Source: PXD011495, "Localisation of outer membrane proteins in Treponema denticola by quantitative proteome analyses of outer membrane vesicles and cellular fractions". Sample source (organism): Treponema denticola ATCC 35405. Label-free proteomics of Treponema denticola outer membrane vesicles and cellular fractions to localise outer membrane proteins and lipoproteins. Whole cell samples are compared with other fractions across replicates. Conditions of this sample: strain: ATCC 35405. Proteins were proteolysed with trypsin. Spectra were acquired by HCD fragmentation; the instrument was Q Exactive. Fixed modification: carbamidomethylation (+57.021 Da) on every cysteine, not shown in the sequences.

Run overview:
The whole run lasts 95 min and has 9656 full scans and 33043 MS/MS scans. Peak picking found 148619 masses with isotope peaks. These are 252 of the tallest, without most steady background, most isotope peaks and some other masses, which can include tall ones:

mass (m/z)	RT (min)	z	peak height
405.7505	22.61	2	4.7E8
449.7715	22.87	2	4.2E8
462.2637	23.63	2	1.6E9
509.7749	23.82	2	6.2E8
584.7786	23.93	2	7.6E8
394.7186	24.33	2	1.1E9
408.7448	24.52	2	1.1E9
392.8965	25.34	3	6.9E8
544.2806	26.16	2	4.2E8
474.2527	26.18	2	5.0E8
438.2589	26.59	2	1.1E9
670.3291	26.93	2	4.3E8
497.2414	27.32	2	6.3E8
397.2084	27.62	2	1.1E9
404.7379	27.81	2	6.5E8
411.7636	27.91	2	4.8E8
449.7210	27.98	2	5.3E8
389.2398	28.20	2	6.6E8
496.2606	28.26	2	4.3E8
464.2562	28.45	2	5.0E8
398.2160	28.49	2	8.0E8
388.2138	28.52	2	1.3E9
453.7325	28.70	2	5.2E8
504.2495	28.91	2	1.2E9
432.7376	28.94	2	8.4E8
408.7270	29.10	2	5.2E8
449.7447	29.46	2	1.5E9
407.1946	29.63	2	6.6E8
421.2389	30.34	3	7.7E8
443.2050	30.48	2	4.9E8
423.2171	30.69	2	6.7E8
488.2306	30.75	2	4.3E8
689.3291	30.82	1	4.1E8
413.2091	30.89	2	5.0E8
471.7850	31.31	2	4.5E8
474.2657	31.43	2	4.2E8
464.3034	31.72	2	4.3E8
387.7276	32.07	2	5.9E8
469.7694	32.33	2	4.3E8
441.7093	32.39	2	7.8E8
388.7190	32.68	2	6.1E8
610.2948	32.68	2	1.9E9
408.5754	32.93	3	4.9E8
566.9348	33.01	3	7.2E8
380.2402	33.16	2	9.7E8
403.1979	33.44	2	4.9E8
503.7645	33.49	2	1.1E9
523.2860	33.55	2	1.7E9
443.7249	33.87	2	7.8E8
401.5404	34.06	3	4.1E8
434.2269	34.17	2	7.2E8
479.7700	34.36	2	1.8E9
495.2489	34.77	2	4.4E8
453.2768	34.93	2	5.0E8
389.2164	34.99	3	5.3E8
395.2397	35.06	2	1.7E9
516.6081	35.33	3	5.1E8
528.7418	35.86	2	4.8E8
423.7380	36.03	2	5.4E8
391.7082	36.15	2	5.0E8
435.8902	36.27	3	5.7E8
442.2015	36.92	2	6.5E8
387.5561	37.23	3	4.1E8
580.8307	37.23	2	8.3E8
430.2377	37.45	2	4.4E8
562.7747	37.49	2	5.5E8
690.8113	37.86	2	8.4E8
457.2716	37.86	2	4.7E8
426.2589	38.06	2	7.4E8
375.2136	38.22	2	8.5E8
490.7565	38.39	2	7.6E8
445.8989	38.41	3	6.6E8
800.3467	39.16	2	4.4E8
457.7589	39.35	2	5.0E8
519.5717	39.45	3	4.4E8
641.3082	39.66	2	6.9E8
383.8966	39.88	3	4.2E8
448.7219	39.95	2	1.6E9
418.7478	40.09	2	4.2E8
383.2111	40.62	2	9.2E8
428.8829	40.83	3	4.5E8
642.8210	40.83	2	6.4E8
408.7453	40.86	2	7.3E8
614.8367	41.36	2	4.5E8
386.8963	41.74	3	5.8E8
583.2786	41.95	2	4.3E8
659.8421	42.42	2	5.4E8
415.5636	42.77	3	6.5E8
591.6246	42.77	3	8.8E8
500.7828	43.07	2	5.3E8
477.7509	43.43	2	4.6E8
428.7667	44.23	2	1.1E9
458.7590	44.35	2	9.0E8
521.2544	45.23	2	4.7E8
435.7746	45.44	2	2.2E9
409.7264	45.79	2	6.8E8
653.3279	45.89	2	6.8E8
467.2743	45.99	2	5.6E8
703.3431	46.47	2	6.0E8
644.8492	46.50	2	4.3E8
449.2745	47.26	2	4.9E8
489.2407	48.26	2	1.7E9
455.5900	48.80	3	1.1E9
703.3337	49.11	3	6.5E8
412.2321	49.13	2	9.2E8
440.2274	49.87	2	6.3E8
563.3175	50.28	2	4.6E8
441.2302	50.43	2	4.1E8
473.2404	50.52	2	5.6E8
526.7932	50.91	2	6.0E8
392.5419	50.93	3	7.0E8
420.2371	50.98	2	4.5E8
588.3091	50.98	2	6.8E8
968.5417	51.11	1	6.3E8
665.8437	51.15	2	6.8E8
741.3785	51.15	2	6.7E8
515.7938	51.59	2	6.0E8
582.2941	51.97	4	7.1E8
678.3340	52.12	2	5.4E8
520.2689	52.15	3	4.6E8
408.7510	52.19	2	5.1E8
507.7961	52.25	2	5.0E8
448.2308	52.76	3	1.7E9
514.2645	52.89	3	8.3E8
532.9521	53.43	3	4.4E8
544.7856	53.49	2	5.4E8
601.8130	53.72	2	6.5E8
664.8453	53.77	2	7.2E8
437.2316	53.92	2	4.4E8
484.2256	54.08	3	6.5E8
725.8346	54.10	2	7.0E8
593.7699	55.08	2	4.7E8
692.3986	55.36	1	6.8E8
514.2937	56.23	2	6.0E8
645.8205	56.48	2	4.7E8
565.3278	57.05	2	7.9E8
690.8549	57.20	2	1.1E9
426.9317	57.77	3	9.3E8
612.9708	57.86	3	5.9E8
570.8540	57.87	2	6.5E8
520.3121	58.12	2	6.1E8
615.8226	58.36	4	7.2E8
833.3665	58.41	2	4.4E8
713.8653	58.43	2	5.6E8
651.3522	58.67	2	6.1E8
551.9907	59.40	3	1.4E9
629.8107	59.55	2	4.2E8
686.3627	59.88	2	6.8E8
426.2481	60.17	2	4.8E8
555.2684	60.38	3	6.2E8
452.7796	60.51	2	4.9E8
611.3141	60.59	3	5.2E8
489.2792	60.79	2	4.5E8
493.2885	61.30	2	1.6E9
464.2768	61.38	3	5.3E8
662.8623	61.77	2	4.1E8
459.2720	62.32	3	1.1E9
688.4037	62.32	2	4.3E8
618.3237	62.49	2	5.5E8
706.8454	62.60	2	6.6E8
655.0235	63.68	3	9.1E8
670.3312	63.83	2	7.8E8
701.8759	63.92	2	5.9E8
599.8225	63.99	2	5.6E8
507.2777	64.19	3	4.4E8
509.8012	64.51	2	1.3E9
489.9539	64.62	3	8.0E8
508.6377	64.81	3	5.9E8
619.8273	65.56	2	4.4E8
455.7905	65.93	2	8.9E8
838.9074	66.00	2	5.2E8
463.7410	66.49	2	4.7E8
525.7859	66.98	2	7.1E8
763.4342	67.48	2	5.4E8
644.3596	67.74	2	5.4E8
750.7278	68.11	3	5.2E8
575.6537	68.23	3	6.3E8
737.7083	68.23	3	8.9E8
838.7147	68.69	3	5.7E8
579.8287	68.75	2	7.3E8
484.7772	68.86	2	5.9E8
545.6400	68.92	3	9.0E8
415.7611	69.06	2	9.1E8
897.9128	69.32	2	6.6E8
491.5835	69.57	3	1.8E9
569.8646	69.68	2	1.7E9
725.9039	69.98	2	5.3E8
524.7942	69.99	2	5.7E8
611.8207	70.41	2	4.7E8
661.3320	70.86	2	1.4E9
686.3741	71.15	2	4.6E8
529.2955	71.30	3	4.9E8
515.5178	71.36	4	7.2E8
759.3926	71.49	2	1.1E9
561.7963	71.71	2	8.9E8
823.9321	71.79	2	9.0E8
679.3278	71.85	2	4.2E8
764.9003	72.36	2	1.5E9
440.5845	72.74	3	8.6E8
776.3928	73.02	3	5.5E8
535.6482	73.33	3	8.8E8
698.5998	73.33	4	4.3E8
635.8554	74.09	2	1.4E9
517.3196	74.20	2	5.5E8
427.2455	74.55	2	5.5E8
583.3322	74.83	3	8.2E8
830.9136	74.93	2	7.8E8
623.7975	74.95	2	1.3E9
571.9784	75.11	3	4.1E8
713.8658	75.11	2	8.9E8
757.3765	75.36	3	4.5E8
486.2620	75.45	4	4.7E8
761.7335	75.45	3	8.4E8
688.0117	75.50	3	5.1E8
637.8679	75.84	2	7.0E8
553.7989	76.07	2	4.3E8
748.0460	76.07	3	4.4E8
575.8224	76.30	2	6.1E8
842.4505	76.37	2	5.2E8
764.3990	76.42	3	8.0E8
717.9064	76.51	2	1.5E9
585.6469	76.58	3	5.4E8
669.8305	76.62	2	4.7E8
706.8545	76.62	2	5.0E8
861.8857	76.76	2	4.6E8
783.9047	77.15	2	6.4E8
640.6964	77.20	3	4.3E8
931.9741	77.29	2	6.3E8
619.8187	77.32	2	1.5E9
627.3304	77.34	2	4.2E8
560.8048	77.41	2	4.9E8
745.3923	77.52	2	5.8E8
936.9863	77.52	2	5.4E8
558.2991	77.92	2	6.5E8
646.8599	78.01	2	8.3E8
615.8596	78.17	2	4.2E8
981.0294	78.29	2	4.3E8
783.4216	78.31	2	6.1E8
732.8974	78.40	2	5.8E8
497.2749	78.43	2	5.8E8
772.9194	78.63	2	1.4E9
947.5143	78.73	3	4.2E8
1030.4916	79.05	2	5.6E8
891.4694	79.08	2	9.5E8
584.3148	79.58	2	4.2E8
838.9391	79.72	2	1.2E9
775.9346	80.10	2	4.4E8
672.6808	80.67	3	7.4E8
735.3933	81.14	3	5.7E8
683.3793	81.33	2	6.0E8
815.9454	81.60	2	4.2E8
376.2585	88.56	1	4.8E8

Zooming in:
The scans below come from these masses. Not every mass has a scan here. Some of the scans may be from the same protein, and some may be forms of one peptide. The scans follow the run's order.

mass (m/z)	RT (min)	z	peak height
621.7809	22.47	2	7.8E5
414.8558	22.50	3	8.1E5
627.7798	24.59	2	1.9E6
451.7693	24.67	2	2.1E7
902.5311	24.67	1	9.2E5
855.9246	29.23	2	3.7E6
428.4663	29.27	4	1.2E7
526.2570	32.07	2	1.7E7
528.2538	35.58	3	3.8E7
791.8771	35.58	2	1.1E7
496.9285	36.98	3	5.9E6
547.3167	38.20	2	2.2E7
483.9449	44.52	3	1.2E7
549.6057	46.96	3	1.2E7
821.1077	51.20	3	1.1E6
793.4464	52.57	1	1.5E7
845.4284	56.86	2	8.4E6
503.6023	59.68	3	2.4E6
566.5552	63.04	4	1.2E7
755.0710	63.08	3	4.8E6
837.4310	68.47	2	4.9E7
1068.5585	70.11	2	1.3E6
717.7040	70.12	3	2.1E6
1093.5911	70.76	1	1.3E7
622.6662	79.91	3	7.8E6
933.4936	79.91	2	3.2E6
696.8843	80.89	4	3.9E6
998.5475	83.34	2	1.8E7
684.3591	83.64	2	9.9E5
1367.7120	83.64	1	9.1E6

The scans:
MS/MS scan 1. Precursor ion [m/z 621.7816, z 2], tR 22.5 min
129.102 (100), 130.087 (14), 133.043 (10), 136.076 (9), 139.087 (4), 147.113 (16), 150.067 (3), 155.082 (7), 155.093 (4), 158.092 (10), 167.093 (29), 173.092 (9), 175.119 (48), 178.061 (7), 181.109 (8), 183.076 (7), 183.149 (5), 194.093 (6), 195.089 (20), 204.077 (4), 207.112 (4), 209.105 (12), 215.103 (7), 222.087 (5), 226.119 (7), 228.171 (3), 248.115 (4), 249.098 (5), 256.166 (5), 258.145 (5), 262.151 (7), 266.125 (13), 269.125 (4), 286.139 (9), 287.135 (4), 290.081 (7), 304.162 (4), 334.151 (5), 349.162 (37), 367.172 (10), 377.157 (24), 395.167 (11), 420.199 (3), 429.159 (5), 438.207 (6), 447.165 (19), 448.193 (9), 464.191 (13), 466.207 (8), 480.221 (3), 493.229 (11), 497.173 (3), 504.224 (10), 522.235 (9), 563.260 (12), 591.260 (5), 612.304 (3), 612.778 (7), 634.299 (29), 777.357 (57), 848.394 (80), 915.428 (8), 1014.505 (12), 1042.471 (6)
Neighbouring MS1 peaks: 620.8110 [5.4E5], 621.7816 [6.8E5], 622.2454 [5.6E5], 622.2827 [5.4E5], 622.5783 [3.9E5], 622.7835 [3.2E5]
Top hit: EAGHAE(me)AVCER
How sure: probable, 90%
Source protein: Triosephosphate isomerase (tpiA, Q73NB9)
Fragment ions: imm. C(cam) 133.043; y1-NH3 158.092; internal GH-CO 167.093; a2 173.092; y1 175.119; internal HA-CO 181.109; b2-H2O 183.076; internal GH 195.089; internal HA 209.105; internal AE(me) 215.103; internal AGH 266.125; internal AE(me)A 286.139; y2-NH3 287.135; internal CE 290.081; y2 304.162; a4 367.172; b4-H2O 377.157; b4 395.167; a5 438.207; y3-NH3 447.165; b5-H2O 448.193; y3 464.191; b5 466.207; y8^2 493.229; y4 563.260; b6-H2O 591.260; p-H2O^2 612.778; y5 634.299; y6 777.357; y7 848.394; y9 1042.471

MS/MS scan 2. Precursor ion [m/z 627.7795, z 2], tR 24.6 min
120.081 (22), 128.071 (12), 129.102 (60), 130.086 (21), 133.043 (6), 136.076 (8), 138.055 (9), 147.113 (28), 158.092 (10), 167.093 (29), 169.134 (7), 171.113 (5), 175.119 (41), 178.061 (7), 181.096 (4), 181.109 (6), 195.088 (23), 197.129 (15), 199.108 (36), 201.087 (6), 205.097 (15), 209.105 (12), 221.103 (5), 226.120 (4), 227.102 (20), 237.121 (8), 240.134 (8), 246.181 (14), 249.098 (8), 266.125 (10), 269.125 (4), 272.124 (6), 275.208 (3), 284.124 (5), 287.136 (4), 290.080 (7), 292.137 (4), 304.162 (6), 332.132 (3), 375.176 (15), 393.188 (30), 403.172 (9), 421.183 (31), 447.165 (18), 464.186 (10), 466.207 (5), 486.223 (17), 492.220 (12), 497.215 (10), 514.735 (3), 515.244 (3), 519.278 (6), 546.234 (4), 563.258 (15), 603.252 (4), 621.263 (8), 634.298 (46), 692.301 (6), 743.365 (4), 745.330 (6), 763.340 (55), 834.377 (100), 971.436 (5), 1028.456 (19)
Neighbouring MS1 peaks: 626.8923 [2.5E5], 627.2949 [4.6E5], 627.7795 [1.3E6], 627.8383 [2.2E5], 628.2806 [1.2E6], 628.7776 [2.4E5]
Relative to scan 1, this peptide measures about 12.00 Da heavier. Recurring here: that scan's y1, y2, y4 and y5.
Top hit: (+26)-EAGHAEAVCER
How sure: probable, 90%
Source protein: Triosephosphate isomerase (tpiA, Q73NB9)
Fragment ions: a1 128.071; imm. C(cam) 133.043; y1-NH3 158.092; internal GH-CO 167.093; internal AV 171.113; y1 175.119; internal HA-CO 181.109; internal GH 195.088; a2 199.108; internal AE 201.087; internal HA 209.105; b2 227.102; internal AGH 266.125; internal AEA 272.124; b3 284.124; y2-NH3 287.136; internal CE 290.080; y2 304.162; a4 393.188; b4-H2O 403.172; b4 421.183; y3-NH3 447.165; y8^2 486.223; b5 492.220; y9^2 514.735; y4-NH3 546.234; y4 563.258; b6-H2O 603.252; b6 621.263; y5 634.298; b7 692.301; y6-H2O 745.330; y6 763.340; y7 834.377; y8 971.436; y9 1028.456

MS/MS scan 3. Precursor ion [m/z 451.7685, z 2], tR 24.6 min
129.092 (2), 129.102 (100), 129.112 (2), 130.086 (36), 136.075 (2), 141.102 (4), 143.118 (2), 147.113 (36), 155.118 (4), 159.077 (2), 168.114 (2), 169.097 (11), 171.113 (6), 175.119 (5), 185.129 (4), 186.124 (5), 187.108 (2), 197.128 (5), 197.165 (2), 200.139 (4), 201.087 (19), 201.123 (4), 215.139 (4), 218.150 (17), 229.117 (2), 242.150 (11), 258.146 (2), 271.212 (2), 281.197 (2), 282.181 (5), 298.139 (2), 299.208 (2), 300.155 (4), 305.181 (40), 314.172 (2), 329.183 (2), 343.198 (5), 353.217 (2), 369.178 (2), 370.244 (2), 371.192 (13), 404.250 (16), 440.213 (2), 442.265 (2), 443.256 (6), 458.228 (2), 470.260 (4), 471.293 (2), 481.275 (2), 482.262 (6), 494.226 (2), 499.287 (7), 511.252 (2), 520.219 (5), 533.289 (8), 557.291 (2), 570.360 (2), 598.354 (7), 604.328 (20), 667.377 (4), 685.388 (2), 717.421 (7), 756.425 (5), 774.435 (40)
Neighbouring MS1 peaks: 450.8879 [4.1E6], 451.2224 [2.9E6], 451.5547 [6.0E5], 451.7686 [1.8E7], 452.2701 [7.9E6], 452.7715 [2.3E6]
Top hit: KGLAEVSAK
How sure: secure, 99%
Source protein: Triosephosphate isomerase (tpiA, Q73NB9)
Fragment ions: y1-H2O 129.102; y1-NH3 130.086; internal GL-CO 143.118; y1 147.113; internal SA 159.077; b2-H2O 168.114; b2-NH3 169.097; internal GL 171.113; internal LA 185.129; b2 186.124; internal VS 187.108; y2-H2O 200.139; internal AE 201.087; y2-NH3 201.123; y2 218.150; internal EV 229.117; internal GLA 242.150; y5-H2O^2 258.146; a3 271.212; b3-H2O 281.197; b3-NH3 282.181; b3 299.208; internal AEV 300.155; y3 305.181; internal LAE 314.172; b7^2 343.198; b4-NH3 353.217; b4 370.244; internal GLAE 371.192; y4 404.250; p-NH3^2 443.256; a5 471.293; b5-H2O 481.275; b5-NH3 482.262; b5 499.287; y5 533.289; a6 570.360; b6 598.354; y6 604.328; b7-H2O 667.377; b7 685.388; b8 756.425; y8 774.435

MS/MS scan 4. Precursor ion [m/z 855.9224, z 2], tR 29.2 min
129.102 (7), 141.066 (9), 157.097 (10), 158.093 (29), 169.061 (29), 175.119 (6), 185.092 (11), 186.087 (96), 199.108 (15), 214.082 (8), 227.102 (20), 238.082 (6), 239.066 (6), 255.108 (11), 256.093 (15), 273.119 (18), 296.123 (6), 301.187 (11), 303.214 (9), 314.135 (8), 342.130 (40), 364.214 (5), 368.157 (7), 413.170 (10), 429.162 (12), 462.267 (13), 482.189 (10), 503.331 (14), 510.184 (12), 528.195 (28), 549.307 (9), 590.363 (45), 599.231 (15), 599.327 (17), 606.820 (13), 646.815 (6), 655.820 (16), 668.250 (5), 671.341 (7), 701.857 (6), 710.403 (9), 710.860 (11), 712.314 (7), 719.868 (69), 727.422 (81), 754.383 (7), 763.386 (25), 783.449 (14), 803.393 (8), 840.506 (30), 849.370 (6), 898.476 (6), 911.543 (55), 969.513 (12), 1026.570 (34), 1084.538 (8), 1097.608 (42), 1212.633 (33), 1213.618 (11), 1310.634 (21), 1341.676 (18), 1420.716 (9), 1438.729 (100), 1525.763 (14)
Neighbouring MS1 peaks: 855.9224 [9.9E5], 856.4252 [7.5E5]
Top hit: NASPEDADAIHSSIRK
How sure: secure, 99%
Source protein: Triosephosphate isomerase (tpiA, Q73NB9)
Fragment ions: y1-H2O 129.102; internal SP-CO 157.097; a2 158.093; b2-NH3 169.061; internal SP 185.092; b2 186.087; internal PE-CO 199.108; internal PE 227.102; b3-H2O 255.108; b3-NH3 256.093; b3 273.119; internal SPE-H2O 296.123; y2 303.214; internal SPE 314.135; internal PED 342.130; internal PEDA 413.170; internal SPED 429.162; b5-NH3 482.189; y4 503.331; internal PEDAD 528.195; y10^2 549.307; y5 590.363; internal PEDADA 599.231; y11^2 606.820; b7-NH3 668.250; y12^2 671.341; y13-H2O^2 710.860; y13^2 719.868; y6 727.422; y14-H2O^2 754.383; y14^2 763.386; y7 840.506; y8 911.543; y9 1026.570; y10 1097.608; y11 1212.633; y12 1341.676; y13-H2O 1420.716; y13 1438.729; y14 1525.763

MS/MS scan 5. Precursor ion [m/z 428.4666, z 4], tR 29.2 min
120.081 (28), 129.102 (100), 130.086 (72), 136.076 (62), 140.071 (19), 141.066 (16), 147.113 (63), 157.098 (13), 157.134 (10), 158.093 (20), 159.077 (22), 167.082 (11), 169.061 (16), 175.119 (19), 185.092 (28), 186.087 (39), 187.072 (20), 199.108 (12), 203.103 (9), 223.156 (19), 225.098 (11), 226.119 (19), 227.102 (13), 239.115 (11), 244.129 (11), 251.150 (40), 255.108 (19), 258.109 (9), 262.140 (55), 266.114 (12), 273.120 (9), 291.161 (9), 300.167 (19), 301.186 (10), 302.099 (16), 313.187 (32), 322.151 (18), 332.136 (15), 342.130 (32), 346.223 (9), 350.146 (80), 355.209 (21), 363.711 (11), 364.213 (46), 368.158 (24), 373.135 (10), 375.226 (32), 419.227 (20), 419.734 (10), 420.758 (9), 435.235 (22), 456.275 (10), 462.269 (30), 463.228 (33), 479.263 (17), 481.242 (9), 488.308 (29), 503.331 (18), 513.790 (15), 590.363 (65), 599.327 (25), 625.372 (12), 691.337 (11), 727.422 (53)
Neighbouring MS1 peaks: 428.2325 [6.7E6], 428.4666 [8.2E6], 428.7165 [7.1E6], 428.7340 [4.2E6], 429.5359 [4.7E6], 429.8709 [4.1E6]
Same neutral mass as scan 4, in a different charge state and at about the same time. Shared peaks include scan 4's b2, b3, y4, y5 and y6.
Top hit: NASPEDADAIHSSIRK
How sure: secure, 99%
Source protein: Triosephosphate isomerase (tpiA, Q73NB9)
Fragment ions: y1-H2O 129.102; y1-NH3 130.086; y1 147.113; a2 158.093; b2-NH3 169.061; b2 186.087; b3-H2O 255.108; internal ADA 258.109; b3 273.120; internal DAD 302.099; internal PED 342.130; y6-H2O^2 355.209; y6^2 364.213; internal DADA 373.135; y7^2 420.758; y8^2 456.275; y4 503.331; y9^2 513.790; y5 590.363; y6 727.422

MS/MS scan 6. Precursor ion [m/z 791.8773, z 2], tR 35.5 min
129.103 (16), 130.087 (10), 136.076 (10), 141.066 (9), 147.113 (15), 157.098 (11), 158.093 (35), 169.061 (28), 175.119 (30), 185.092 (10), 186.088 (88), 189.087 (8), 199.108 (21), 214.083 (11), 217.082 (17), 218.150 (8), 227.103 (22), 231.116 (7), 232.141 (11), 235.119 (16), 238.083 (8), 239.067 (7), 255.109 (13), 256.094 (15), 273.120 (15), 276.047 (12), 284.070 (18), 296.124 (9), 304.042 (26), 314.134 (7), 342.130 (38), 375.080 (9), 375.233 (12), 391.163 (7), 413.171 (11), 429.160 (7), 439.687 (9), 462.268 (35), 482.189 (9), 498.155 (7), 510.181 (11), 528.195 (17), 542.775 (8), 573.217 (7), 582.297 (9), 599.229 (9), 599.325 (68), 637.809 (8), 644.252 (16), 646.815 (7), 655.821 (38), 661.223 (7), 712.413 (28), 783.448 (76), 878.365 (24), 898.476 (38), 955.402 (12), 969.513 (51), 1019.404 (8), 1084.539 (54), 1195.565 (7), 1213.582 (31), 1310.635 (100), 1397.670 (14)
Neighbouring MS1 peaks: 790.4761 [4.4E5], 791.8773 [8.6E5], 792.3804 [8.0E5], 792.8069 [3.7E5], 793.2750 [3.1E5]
Compared with scan 4, the neutral mass is about 128.09 Da lighter. Recurring here: scan 4's b2 and b3. Moved by the same mass: scan 4's y2 to 175.119 (y1 here), y4 to 375.233 (y3 here), y5 to 462.268 (y4 here), y6 to 599.325 (y5 here), y7 to 712.413 (y6 here).
Top hit: NASPEDADAIHSSIR
How sure: secure, 99%
Source protein: Triosephosphate isomerase (tpiA, Q73NB9)
Fragment ions: internal SP-CO 157.098; a2 158.093; b2-NH3 169.061; y1 175.119; internal SP 185.092; b2 186.088; internal PE-CO 199.108; internal PE 227.103; b3-H2O 255.109; b3-NH3 256.094; b3 273.120; internal SPE-H2O 296.124; internal SPE 314.134; internal PED 342.130; y3 375.233; internal SPED 429.160; y4 462.268; b5-NH3 482.189; internal PEDAD 528.195; y10^2 542.775; y5-NH3 582.297; internal PEDADA 599.229; y5 599.325; y12-H2O^2 646.815; y12^2 655.821; y6 712.413; y7 783.448; y8 898.476; y9 969.513; y10 1084.539; y11-H2O 1195.565; y11 1213.582; y12 1310.635; y13 1397.670

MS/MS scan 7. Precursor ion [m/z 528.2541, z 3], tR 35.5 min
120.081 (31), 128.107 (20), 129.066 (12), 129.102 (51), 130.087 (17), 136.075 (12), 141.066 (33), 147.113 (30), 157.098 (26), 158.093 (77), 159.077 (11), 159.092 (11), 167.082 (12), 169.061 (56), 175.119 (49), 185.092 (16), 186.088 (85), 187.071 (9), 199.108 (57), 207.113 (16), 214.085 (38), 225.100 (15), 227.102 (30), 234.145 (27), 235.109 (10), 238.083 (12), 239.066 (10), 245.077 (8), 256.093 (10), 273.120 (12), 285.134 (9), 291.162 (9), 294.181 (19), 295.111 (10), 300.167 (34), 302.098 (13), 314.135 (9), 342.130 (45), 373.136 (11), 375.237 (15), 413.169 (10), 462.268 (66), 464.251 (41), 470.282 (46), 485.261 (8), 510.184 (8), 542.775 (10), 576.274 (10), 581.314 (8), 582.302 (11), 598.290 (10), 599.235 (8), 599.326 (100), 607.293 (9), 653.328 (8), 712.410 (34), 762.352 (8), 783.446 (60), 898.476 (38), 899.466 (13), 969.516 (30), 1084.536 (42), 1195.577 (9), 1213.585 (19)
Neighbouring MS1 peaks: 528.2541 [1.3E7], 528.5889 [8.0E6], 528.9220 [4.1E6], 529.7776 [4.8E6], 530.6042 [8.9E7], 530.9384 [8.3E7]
The same neutral mass as scan 6, at another charge and at about the same time. The peaks in common include that scan's y5, y6, y7, y8, y9, y10, y10^2 and y11.
Top hit: NASPEDADAIHSSIR
How sure: secure, 99%
Source protein: Triosephosphate isomerase (tpiA, Q73NB9)
Fragment ions: internal AS-H2O 141.066; internal SP-CO 157.098; a2 158.093; internal AS 159.077; internal SP-H2O 167.082; b2-NH3 169.061; y1 175.119; internal SP 185.092; b2 186.088; internal DA 187.071; internal PE-CO 199.108; internal HS 225.100; internal PE 227.102; internal ED 245.077; b3-NH3 256.093; b3 273.120; y5-H2O^2 291.162; y5^2 300.167; internal DAD 302.098; internal SPE 314.135; internal PED 342.130; internal DADA 373.136; y3 375.237; internal PEDA 413.169; y4 462.268; y9^2 485.261; y10^2 542.775; y5-H2O 581.314; y5-NH3 582.302; y11-H2O^2 598.290; internal PEDADA 599.235; y5 599.326; y11^2 607.293; y6 712.410; y7 783.446; y8 898.476; y9 969.516; y10 1084.536; y11-H2O 1195.577; y11 1213.585

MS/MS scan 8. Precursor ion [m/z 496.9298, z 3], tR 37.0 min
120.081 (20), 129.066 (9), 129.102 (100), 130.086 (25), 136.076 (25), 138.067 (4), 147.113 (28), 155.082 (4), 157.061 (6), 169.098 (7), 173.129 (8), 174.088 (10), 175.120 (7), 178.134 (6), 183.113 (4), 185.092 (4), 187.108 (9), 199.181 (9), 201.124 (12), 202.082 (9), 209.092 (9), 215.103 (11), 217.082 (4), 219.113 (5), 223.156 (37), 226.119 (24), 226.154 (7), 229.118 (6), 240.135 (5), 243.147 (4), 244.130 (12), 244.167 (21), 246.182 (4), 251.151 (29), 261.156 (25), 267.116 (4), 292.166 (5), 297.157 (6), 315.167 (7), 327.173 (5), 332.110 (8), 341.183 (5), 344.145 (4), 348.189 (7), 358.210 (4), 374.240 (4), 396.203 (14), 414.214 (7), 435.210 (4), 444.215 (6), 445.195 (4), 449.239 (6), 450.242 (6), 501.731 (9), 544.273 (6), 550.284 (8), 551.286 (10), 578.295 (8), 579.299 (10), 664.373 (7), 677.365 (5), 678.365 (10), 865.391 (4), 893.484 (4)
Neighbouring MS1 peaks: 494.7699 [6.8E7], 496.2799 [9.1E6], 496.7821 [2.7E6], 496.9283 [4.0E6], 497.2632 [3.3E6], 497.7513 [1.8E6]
Top hit: HIYKETDDLINK
How sure: secure, 99%
Source protein: Triosephosphate isomerase (tpiA, Q73NB9)
Fragment ions: y1-H2O 129.102; y1-NH3 130.086; imm. Y 136.076; y1 147.113; a2 223.156; y2-H2O 243.147; y2-NH3 244.130; y4^2 244.167; b2 251.151; y2 261.156; b5-H2O^2 327.173; internal TDD 332.110; internal DDL 344.145; y3 374.240; b3-H2O 396.203; b3 414.214; b7-H2O^2 435.210; b7^2 444.215; internal TDDL 445.195; b8^2 501.731

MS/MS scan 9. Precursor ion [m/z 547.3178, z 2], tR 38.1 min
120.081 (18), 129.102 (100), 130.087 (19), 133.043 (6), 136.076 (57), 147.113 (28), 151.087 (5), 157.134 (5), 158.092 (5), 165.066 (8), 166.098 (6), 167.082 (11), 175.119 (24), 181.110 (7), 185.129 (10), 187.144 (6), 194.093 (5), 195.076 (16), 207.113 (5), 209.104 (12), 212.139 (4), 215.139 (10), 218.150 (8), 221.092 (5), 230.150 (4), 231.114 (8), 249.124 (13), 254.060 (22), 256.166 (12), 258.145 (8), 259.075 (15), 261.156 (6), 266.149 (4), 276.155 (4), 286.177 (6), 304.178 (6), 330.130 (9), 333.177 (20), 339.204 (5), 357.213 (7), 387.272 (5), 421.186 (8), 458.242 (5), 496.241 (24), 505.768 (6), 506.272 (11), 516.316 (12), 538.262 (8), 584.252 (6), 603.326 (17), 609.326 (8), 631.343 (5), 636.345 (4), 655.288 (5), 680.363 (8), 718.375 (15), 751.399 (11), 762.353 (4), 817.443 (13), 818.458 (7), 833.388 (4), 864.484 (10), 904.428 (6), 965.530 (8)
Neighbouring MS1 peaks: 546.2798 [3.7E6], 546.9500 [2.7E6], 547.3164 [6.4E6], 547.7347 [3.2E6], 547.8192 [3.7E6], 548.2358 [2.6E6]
Top hit: KTLAALYGEK
How sure: secure, 99%
Source protein: Triosephosphate isomerase (tpiA, Q73NB9)
Fragment ions: y1-H2O 129.102; y1-NH3 130.087; imm. Y 136.076; y1 147.113; b2-H2O 212.139; b2 230.150; internal LAA 256.166; y2-H2O 258.145; y2 276.155; internal TLA 286.177; y3 333.177; internal TLAA 357.213; y4 496.241; y5 609.326; y6 680.363; y7 751.399; y8 864.484; y9 965.530

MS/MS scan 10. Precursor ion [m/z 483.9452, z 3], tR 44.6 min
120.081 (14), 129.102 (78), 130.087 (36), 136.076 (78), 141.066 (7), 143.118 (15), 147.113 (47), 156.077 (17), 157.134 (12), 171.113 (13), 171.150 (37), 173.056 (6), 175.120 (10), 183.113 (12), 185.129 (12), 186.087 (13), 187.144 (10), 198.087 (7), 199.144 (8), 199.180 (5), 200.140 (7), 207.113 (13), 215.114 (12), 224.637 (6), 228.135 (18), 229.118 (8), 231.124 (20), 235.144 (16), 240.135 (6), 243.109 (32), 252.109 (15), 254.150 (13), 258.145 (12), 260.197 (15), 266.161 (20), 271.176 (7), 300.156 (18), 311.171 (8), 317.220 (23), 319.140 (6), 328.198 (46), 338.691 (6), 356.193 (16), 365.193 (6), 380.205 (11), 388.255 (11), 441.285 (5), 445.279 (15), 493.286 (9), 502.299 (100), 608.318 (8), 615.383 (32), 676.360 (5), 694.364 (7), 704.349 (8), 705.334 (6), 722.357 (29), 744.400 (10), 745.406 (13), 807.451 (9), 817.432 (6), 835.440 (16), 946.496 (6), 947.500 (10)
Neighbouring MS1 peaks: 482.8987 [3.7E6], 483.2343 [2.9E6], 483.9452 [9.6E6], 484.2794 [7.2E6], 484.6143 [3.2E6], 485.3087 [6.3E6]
Top hit: KHNIDGGLIGGAGLK
How sure: secure, 99%
Source protein: Triosephosphate isomerase (tpiA, Q73NB9)
Fragment ions: y1-H2O 129.102; y1-NH3 130.087; y1 147.113; internal GGA 186.087; internal GGL 228.135; internal GGAG 243.109; y2 260.197; b2 266.161; y3 317.220; internal HNI 365.193; b3 380.205; y4 388.255; y5 445.279; b4 493.286; y6 502.299; b5 608.318; y7 615.383; a7 694.364; b7-H2O 704.349; b7-NH3 705.334; b7 722.357; a8 807.451; b8-H2O 817.432; b8 835.440

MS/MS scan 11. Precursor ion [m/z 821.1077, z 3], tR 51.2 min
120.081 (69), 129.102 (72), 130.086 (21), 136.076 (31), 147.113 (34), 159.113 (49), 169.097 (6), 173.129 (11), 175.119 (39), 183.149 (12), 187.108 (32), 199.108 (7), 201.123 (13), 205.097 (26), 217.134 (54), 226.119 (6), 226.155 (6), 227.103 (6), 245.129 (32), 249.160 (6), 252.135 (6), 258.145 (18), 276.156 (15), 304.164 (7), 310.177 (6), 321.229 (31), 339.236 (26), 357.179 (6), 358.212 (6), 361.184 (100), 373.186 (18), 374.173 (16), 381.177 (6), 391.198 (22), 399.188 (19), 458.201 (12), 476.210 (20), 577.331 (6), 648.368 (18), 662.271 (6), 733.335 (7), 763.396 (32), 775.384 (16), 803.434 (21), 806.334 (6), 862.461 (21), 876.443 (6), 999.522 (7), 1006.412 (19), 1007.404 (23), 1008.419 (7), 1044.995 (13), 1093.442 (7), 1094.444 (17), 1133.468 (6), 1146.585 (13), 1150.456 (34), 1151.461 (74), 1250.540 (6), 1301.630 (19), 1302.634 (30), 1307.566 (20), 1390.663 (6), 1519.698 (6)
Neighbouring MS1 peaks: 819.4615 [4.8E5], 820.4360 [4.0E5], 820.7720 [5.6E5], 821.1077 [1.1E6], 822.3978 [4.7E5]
Top hit: no peptide assigned

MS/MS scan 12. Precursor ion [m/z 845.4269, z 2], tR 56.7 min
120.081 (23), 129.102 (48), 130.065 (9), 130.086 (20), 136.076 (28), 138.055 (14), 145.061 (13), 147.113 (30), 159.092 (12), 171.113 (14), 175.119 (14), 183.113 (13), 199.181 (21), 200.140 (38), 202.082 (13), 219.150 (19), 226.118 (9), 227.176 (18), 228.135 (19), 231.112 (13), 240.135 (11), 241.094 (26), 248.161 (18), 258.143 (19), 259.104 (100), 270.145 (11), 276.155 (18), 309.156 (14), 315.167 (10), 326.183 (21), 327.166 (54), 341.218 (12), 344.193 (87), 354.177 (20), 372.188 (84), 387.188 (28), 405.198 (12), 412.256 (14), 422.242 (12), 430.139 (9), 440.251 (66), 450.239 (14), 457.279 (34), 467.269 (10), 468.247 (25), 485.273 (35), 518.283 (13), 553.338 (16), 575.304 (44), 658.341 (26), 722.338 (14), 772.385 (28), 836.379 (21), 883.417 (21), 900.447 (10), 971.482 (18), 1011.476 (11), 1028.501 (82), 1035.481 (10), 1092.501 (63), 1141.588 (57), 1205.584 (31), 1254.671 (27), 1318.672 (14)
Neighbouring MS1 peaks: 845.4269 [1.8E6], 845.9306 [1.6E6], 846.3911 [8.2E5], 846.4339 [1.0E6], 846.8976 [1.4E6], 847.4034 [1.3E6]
Top hit: GSNILLGAQNM(ox)GLEEK
How sure: secure, 99%
Source protein: Triosephosphate isomerase (tpiA, Q73NB9)
Fragment ions: y1-H2O 129.102; y1-NH3 130.086; b2 145.061; y1 147.113; a3 231.112; b3-H2O 241.094; y2-H2O 258.143; b3 259.104; y2 276.155; internal SNI 315.167; internal NIL 341.218; a4 344.193; b4-H2O 354.177; b4 372.188; y3-H2O 387.188; y3 405.198; a5 457.279; b5-NH3 468.247; b5 485.273; y4 518.283; y5 575.304; y6-CH4SO 658.341; y6 722.338; y7-CH4SO 772.385; y7 836.379; y8-CH4SO 900.447; y9-CH4SO 971.482; y10-CH4SO 1028.501; y9 1035.481; y10 1092.501; y11-CH4SO 1141.588; y11 1205.584; y12-CH4SO 1254.671; y12 1318.672

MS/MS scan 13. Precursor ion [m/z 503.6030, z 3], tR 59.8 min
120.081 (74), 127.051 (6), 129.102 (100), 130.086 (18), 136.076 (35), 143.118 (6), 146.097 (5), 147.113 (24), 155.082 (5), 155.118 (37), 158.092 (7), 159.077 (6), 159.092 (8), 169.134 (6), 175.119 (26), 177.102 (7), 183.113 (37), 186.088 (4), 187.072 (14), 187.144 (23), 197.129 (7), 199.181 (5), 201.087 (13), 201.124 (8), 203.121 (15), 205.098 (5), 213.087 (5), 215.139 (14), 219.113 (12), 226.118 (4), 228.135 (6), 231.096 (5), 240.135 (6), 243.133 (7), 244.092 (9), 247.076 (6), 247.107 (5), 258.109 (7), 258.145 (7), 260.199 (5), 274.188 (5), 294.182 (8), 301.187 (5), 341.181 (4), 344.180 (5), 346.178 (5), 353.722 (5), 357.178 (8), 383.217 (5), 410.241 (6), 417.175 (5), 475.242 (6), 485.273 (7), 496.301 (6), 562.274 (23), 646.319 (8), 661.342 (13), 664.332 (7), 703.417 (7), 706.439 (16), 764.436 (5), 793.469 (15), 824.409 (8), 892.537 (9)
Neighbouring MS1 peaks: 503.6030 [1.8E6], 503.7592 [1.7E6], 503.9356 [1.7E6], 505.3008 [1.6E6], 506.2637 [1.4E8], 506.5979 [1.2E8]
Top hit: VMDAAEVSPLLHAR
How sure: probable, 90%
Source protein: tRNA pseudouridine synthase A (truA, Q73KE3)
Fragment ions: y1-NH3 158.092; y1 175.119; a2 203.121; y6^2 353.722; y3 383.217; y4 496.301; y6 706.439; y7 793.469; y8 892.537

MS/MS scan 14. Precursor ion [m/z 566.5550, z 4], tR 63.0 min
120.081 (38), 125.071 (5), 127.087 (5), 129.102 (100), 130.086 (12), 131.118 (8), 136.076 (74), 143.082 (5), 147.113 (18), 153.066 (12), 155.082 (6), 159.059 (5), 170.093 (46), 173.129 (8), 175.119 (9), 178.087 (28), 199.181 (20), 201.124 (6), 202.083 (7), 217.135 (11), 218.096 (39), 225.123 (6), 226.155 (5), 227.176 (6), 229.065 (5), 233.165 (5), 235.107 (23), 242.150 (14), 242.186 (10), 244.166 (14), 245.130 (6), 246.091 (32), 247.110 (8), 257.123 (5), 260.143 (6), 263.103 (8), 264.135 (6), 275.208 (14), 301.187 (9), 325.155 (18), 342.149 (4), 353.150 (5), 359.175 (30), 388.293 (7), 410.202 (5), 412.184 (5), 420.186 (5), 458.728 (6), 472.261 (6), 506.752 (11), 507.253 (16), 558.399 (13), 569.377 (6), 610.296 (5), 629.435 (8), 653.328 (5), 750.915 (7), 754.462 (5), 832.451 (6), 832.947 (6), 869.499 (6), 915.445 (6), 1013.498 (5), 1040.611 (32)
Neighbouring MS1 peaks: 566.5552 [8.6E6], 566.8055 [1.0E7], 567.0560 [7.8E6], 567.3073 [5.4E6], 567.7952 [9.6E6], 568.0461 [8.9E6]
Top hit: NMIIQYGGSMKPENAAGLLKK
How sure: secure, 99%
Source protein: Triosephosphate isomerase (tpiA, Q73NB9)
Fragment ions: y1-H2O 129.102; y1-NH3 130.086; imm. Y 136.076; y1 147.113; internal GGS 202.083; a2 218.096; b2-NH3 229.065; internal AGL 242.150; b2 246.091; internal NAA 257.123; y2 275.208; b3-NH3 342.149; b3 359.175; y3 388.293; internal PENA 412.184; b4 472.261; y5 558.399; y6 629.435; y15^2 750.915; y16^2 832.451; y16^2 M+1 832.947; y10 1040.611

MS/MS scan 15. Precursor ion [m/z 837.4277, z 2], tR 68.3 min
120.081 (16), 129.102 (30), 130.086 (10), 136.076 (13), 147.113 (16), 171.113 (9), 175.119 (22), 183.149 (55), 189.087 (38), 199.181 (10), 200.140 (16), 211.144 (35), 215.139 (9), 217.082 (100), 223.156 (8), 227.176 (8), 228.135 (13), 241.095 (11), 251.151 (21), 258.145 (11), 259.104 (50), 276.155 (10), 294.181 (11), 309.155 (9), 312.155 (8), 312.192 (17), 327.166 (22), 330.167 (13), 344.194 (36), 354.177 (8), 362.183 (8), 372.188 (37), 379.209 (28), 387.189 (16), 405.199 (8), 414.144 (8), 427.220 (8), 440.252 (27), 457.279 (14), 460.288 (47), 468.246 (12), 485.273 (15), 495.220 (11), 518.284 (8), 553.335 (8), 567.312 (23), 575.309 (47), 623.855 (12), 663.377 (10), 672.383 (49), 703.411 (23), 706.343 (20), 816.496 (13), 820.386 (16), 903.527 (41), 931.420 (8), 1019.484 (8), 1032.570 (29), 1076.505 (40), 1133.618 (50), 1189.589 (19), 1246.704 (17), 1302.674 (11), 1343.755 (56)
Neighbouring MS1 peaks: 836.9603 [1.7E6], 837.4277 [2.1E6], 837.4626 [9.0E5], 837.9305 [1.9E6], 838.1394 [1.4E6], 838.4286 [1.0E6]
Relative to scan 12, this peptide measures about 16.00 Da lighter. The peaks in common include scan 12's b3, b4, b5, y1, y2, y3, y4 and y5. Moved by the same mass: that scan's y6 to 706.343, y7 to 820.386, y9 to 1019.484, y10 to 1076.505, y11 to 1189.589.
Top hit: GSNILLGAQNMGLEEK
How sure: secure, 99%
Source protein: Triosephosphate isomerase (tpiA, Q73NB9)
Fragment ions: y1-H2O 129.102; y1-NH3 130.086; y1 147.113; b3-H2O 241.095; y2-H2O 258.145; b3 259.104; y2 276.155; a4 344.194; b4-H2O 354.177; b4 372.188; y3-H2O 387.189; y3 405.199; a5 457.279; b5-NH3 468.246; b5 485.273; y4 518.284; y5 575.309; y6 706.343; y7 820.386; y8-NH3 931.420; y9 1019.484; y10 1076.505; y11 1189.589; y12 1302.674

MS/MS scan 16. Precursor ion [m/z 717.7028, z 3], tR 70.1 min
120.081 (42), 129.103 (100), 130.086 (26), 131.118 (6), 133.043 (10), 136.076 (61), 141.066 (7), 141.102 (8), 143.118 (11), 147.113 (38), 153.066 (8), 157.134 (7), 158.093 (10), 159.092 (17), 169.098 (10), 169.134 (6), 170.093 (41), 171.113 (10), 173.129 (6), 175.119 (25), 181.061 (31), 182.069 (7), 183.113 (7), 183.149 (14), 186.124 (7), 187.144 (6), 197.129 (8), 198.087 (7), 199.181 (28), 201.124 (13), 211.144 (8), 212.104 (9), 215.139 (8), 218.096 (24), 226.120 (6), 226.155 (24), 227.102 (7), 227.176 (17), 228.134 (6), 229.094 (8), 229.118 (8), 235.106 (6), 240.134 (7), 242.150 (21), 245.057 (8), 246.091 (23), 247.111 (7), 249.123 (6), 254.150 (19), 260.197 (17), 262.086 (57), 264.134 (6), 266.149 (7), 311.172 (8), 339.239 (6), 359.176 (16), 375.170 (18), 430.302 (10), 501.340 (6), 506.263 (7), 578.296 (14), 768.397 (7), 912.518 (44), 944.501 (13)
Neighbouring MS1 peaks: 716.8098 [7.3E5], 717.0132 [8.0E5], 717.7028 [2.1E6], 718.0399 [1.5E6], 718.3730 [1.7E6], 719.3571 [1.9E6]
Top hit: NM(ox)IIQYGGSMKPENAAGLLK
How sure: probable, 85%
Not ruled out: anything else, outside chance, 15%
Source protein: Triosephosphate isomerase (tpiA, Q73NB9)
Fragment ions: y1-H2O 129.103; y1-NH3 130.086; imm. Y 136.076; y1 147.113; y3^2 187.144; b2-CH4SO 198.087; internal AGL 242.150; b2-NH3 245.057; y2 260.197; b2 262.086; b3-CH4SO 311.172; b3 375.170; y4 430.302; y5 501.340; y15^2 768.397; y9 912.518

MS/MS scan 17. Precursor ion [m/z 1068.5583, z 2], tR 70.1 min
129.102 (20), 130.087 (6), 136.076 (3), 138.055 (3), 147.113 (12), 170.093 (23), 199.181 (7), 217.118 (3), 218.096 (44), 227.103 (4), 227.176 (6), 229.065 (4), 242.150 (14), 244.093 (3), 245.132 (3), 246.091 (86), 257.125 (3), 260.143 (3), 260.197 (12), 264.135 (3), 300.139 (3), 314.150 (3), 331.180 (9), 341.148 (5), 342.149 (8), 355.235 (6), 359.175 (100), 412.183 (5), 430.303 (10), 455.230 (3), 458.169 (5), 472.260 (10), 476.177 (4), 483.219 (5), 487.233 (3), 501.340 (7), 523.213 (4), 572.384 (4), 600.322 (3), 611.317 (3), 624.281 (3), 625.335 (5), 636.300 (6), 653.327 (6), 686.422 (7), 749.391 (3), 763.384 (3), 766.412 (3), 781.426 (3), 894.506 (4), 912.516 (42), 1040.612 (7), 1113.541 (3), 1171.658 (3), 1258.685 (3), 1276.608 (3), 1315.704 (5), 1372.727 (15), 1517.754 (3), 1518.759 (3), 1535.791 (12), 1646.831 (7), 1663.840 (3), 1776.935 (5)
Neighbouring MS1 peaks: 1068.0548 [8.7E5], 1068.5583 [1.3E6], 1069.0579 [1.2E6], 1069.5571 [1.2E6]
Top hit: NMIIQYGGSMKPENAAGLLK via the M+1 peak
How sure: secure, 99%
Source protein: Triosephosphate isomerase (tpiA, Q73NB9)
Fragment ions: y1-H2O 129.102; y1-NH3 130.087; imm. Y 136.076; y1 147.113; internal II-CO 199.181; a2 218.096; internal PE 227.103; internal II 227.176; b2-NH3 229.065; internal IQ 242.150; internal EN 244.093; internal MI 245.132; b2 246.091; internal NAA 257.125; internal MK 260.143; y2 260.197; a3 331.180; internal PEN 341.148; b3-NH3 342.149; internal IIQ 355.235; b3 359.175; internal PENA 412.183; y4 430.303; b4-NH3 455.230; b4 472.260; internal PENAA 483.219; y5 501.340; b5 600.322; y7 686.422; b6 763.384; y9-H2O 894.506; y9 912.516; y10 1040.612; y11 1171.658; y12 1258.685; y13 1315.704; y14 1372.727; y15-NH3 1518.759; y15 1535.791; y16-NH3 1646.831; y16 1663.840; y17 1776.935

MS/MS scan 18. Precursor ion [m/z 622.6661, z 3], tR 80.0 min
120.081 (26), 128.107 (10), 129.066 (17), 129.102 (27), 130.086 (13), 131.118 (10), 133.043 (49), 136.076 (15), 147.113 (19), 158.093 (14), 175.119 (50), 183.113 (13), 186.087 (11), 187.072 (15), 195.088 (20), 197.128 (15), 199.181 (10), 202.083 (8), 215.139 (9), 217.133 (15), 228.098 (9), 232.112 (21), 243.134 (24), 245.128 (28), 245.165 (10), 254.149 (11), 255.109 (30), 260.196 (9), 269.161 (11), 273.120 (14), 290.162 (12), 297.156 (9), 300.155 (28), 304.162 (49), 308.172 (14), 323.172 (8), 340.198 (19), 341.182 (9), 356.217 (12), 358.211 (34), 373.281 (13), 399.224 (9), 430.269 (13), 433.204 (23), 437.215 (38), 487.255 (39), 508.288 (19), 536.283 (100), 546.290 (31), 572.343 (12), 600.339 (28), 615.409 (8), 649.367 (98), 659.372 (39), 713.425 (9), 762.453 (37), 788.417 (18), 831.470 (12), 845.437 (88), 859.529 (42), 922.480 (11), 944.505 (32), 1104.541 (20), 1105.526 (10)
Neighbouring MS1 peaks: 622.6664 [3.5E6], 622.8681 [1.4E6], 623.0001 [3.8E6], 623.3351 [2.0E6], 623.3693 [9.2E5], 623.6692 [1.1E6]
Top hit: HGLEVILCVGELLEER
How sure: secure, 99%
Source protein: Triosephosphate isomerase (tpiA, Q73NB9)
Fragment ions: imm. C(cam) 133.043; y1-NH3 158.093; y1 175.119; internal GE 187.072; b2 195.088; internal LE-CO 215.139; internal LE 243.134; b3-H2O 290.162; internal GLE 300.155; y2 304.162; b3 308.172; internal ELL 356.217; internal GLEV 399.224; y3 433.204; b4 437.215; a5 508.288; b5 536.283; y4 546.290; b6 649.367; y5 659.372; b7 762.453; y6 788.417; y7 845.437; b8 922.480; y8 944.505; y9 1104.541

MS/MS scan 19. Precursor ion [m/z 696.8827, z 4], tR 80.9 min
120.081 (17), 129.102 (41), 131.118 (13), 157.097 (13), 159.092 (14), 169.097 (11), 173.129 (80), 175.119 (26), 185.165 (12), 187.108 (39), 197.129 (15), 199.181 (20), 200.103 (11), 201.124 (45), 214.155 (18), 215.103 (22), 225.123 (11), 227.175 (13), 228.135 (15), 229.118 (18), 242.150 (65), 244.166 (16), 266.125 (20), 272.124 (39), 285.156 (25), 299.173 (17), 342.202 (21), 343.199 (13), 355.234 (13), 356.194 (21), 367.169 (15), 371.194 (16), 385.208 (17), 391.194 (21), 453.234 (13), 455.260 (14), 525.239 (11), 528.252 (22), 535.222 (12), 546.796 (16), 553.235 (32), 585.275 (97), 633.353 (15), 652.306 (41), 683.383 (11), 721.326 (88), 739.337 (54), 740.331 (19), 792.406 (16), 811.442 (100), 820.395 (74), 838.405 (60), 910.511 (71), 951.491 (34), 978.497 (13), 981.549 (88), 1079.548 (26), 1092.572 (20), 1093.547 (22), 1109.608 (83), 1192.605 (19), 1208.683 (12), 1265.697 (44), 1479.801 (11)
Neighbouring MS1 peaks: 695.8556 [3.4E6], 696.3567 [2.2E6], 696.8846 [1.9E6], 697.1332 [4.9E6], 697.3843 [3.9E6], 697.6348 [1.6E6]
Top hit: GAHTGEVSVLQLLDVGVQAVILGHSER
How sure: secure, 99%
Source protein: Triosephosphate isomerase (tpiA, Q73NB9)
Fragment ions: internal VG-CO 129.102; internal VG 157.097; internal VS-H2O 169.097; y1 175.119; internal VS 187.108; internal LL-CO 199.181; internal QA 200.103; internal EV-CO 201.124; internal LQ-CO 214.155; internal DV 215.103; internal LL 227.175; internal VQ 228.135; internal EV 229.118; internal LQ 242.150; b3 266.125; internal DVG 272.124; internal GVQ 285.156; internal VQA 299.173; internal LLD 342.202; internal LQL 355.234; internal GVQA 356.194; b4 367.169; internal DVGV 371.194; internal LDVG 385.208; y3 391.194; a6 525.239; y4 528.252; b6-H2O 535.222; y10-NH3^2 546.796; b6 553.235; y5 585.275; y12^2 633.353; b7 652.306; b8-H2O 721.326; b8 739.337; y7 811.442; b9-H2O 820.395; b9 838.405; y8 910.511; b10 951.491; y9 981.549; b11 1079.548; y10-NH3 1092.572; y10 1109.608; y11 1208.683; y12 1265.697; y14 1479.801

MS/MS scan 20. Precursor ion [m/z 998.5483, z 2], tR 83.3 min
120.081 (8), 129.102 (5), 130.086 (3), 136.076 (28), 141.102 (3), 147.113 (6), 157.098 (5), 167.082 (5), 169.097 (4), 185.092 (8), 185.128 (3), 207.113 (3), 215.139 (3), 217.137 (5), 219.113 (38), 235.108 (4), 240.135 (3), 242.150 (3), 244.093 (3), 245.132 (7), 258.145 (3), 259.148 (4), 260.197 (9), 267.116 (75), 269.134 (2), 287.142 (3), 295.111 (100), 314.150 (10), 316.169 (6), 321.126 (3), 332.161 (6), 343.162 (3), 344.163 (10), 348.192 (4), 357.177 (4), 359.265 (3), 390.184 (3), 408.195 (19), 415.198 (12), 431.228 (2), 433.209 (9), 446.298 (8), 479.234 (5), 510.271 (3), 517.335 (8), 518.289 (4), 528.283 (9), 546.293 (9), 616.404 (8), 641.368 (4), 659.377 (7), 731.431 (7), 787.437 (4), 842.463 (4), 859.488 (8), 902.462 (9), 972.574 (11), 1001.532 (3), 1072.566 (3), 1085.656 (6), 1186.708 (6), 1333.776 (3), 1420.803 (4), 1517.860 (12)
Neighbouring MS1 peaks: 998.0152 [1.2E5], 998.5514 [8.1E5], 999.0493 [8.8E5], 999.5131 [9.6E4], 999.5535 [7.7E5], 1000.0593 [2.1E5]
Top hit: YMIAPSFTLLQDVASVLK
How sure: secure, 99%
Source protein: Triosephosphate isomerase (tpiA, Q73NB9)
Fragment ions: imm. F 120.081; y1-H2O 129.102; y1-NH3 130.086; imm. Y 136.076; internal AP-CO 141.102; y1 147.113; internal PS-CO 157.098; internal PS-H2O 167.082; internal AP 169.097; internal PS 185.092; internal IA 185.128; internal SF-CO 207.113; internal TL 215.139; internal MI-CO 217.137; internal SF 235.108; internal VAS-H2O 240.135; internal LQ 242.150; internal QD 244.093; internal MI 245.132; internal VAS 258.145; y2 260.197; a2 267.116; b2 295.111; internal PSF-H2O 314.150; internal MIA 316.169; internal PSF 332.161; internal QDV 343.162; internal LQD 357.177; y3 359.265; b3-H2O 390.184; b3 408.195; internal PSFT 433.209; y4 446.298; b4 479.234; y5 517.335; internal PSFTL 546.293; y6 616.404; internal PSFTLL 659.377; y7 731.431; y8-NH3 842.463; y8 859.488; y9 972.574; y10 1085.656; y11 1186.708; y12 1333.776; y13 1420.803; y14 1517.860

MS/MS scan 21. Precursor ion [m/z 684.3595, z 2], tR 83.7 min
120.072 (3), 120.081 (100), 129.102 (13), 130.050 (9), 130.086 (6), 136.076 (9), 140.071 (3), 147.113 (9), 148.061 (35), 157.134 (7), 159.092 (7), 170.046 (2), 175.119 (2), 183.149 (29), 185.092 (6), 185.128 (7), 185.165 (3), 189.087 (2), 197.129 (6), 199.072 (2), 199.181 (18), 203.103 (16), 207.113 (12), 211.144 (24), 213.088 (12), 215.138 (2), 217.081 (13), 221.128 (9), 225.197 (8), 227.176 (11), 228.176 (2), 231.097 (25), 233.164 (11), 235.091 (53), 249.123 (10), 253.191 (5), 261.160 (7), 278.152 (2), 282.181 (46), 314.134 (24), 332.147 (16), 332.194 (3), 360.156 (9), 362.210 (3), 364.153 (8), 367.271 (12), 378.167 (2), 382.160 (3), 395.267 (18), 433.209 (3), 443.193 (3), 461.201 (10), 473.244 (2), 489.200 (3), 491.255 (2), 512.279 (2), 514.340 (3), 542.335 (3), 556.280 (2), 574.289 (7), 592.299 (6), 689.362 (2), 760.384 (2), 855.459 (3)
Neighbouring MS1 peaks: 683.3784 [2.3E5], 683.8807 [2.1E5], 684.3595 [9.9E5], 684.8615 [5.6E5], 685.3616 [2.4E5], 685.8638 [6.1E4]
Top hit: TETFLPIALFSE
How sure: probable, 95%
Source protein: Triosephosphate isomerase (tpiA, Q73NB9)
Fragment ions: imm. F 120.081; y1-H2O 130.050; y1 148.061; internal IA-CO 157.134; internal LP-CO 183.149; internal IA 185.128; a2 203.103; internal LP 211.144; b2-H2O 213.088; y2-H2O 217.081; internal TF-CO 221.128; b2 231.097; internal FL-CO 233.164; y2 235.091; internal TF 249.123; internal FL 261.160; internal PIA 282.181; b3-H2O 314.134; b3 332.147; internal ETF-H2O 360.156; internal TFL 362.210; y3-H2O 364.153; internal ETF 378.167; y3 382.160; internal LPIA 395.267; b4-H2O 461.201; internal PIALF 542.335; b5-H2O 574.289; b5 592.299; b6 689.362; b8-H2O 855.459

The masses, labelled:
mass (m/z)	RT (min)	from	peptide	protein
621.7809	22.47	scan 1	EAGHAE(me)AVCER	tpiA
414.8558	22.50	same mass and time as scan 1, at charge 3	EAGHAE(me)AVCER	tpiA
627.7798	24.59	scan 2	(+26)-EAGHAEAVCER	tpiA
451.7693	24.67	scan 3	KGLAEVSAK	tpiA
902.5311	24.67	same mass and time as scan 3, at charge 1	KGLAEVSAK	tpiA
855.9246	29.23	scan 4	NASPEDADAIHSSIRK	tpiA
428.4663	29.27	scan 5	NASPEDADAIHSSIRK	tpiA
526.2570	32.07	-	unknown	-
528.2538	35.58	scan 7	NASPEDADAIHSSIR	tpiA
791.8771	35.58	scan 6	NASPEDADAIHSSIR	tpiA
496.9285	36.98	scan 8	HIYKETDDLINK	tpiA
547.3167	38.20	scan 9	KTLAALYGEK	tpiA
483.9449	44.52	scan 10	KHNIDGGLIGGAGLK	tpiA
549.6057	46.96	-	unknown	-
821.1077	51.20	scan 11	unknown	-
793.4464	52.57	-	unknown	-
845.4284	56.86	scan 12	GSNILLGAQNM(ox)GLEEK	tpiA
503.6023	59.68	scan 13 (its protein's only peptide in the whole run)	VMDAAEVSPLLHAR	truA (rests on one peptide)
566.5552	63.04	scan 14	NMIIQYGGSMKPENAAGLLKK	tpiA
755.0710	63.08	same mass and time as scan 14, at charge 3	NMIIQYGGSMKPENAAGLLKK	tpiA
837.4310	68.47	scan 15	GSNILLGAQNMGLEEK	tpiA
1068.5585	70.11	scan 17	NMIIQYGGSMKPENAAGLLK via the M+1 peak	tpiA
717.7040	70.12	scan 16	NM(ox)IIQYGGSMKPENAAGLLK	tpiA
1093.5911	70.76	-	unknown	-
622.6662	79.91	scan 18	HGLEVILCVGELLEER	tpiA
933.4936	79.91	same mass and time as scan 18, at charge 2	HGLEVILCVGELLEER	tpiA
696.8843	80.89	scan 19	GAHTGEVSVLQLLDVGVQAVILGHSER	tpiA
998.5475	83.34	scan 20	YMIAPSFTLLQDVASVLK	tpiA
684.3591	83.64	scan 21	TETFLPIALFSE	tpiA
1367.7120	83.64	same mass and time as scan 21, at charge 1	TETFLPIALFSE	tpiA

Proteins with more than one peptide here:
- Scans 1, 2, 3, 4, 5, 6, 7, 8, 9, 10, 12, 14, 15, 16, 17, 18, 19, 20 and 21: 14 peptides of Triosephosphate isomerase (tpiA, Q73NB9). These scans cover residues 37-97, 99-110, 118-144, 148-156, 176-200 and 204-250 of its 250 residues.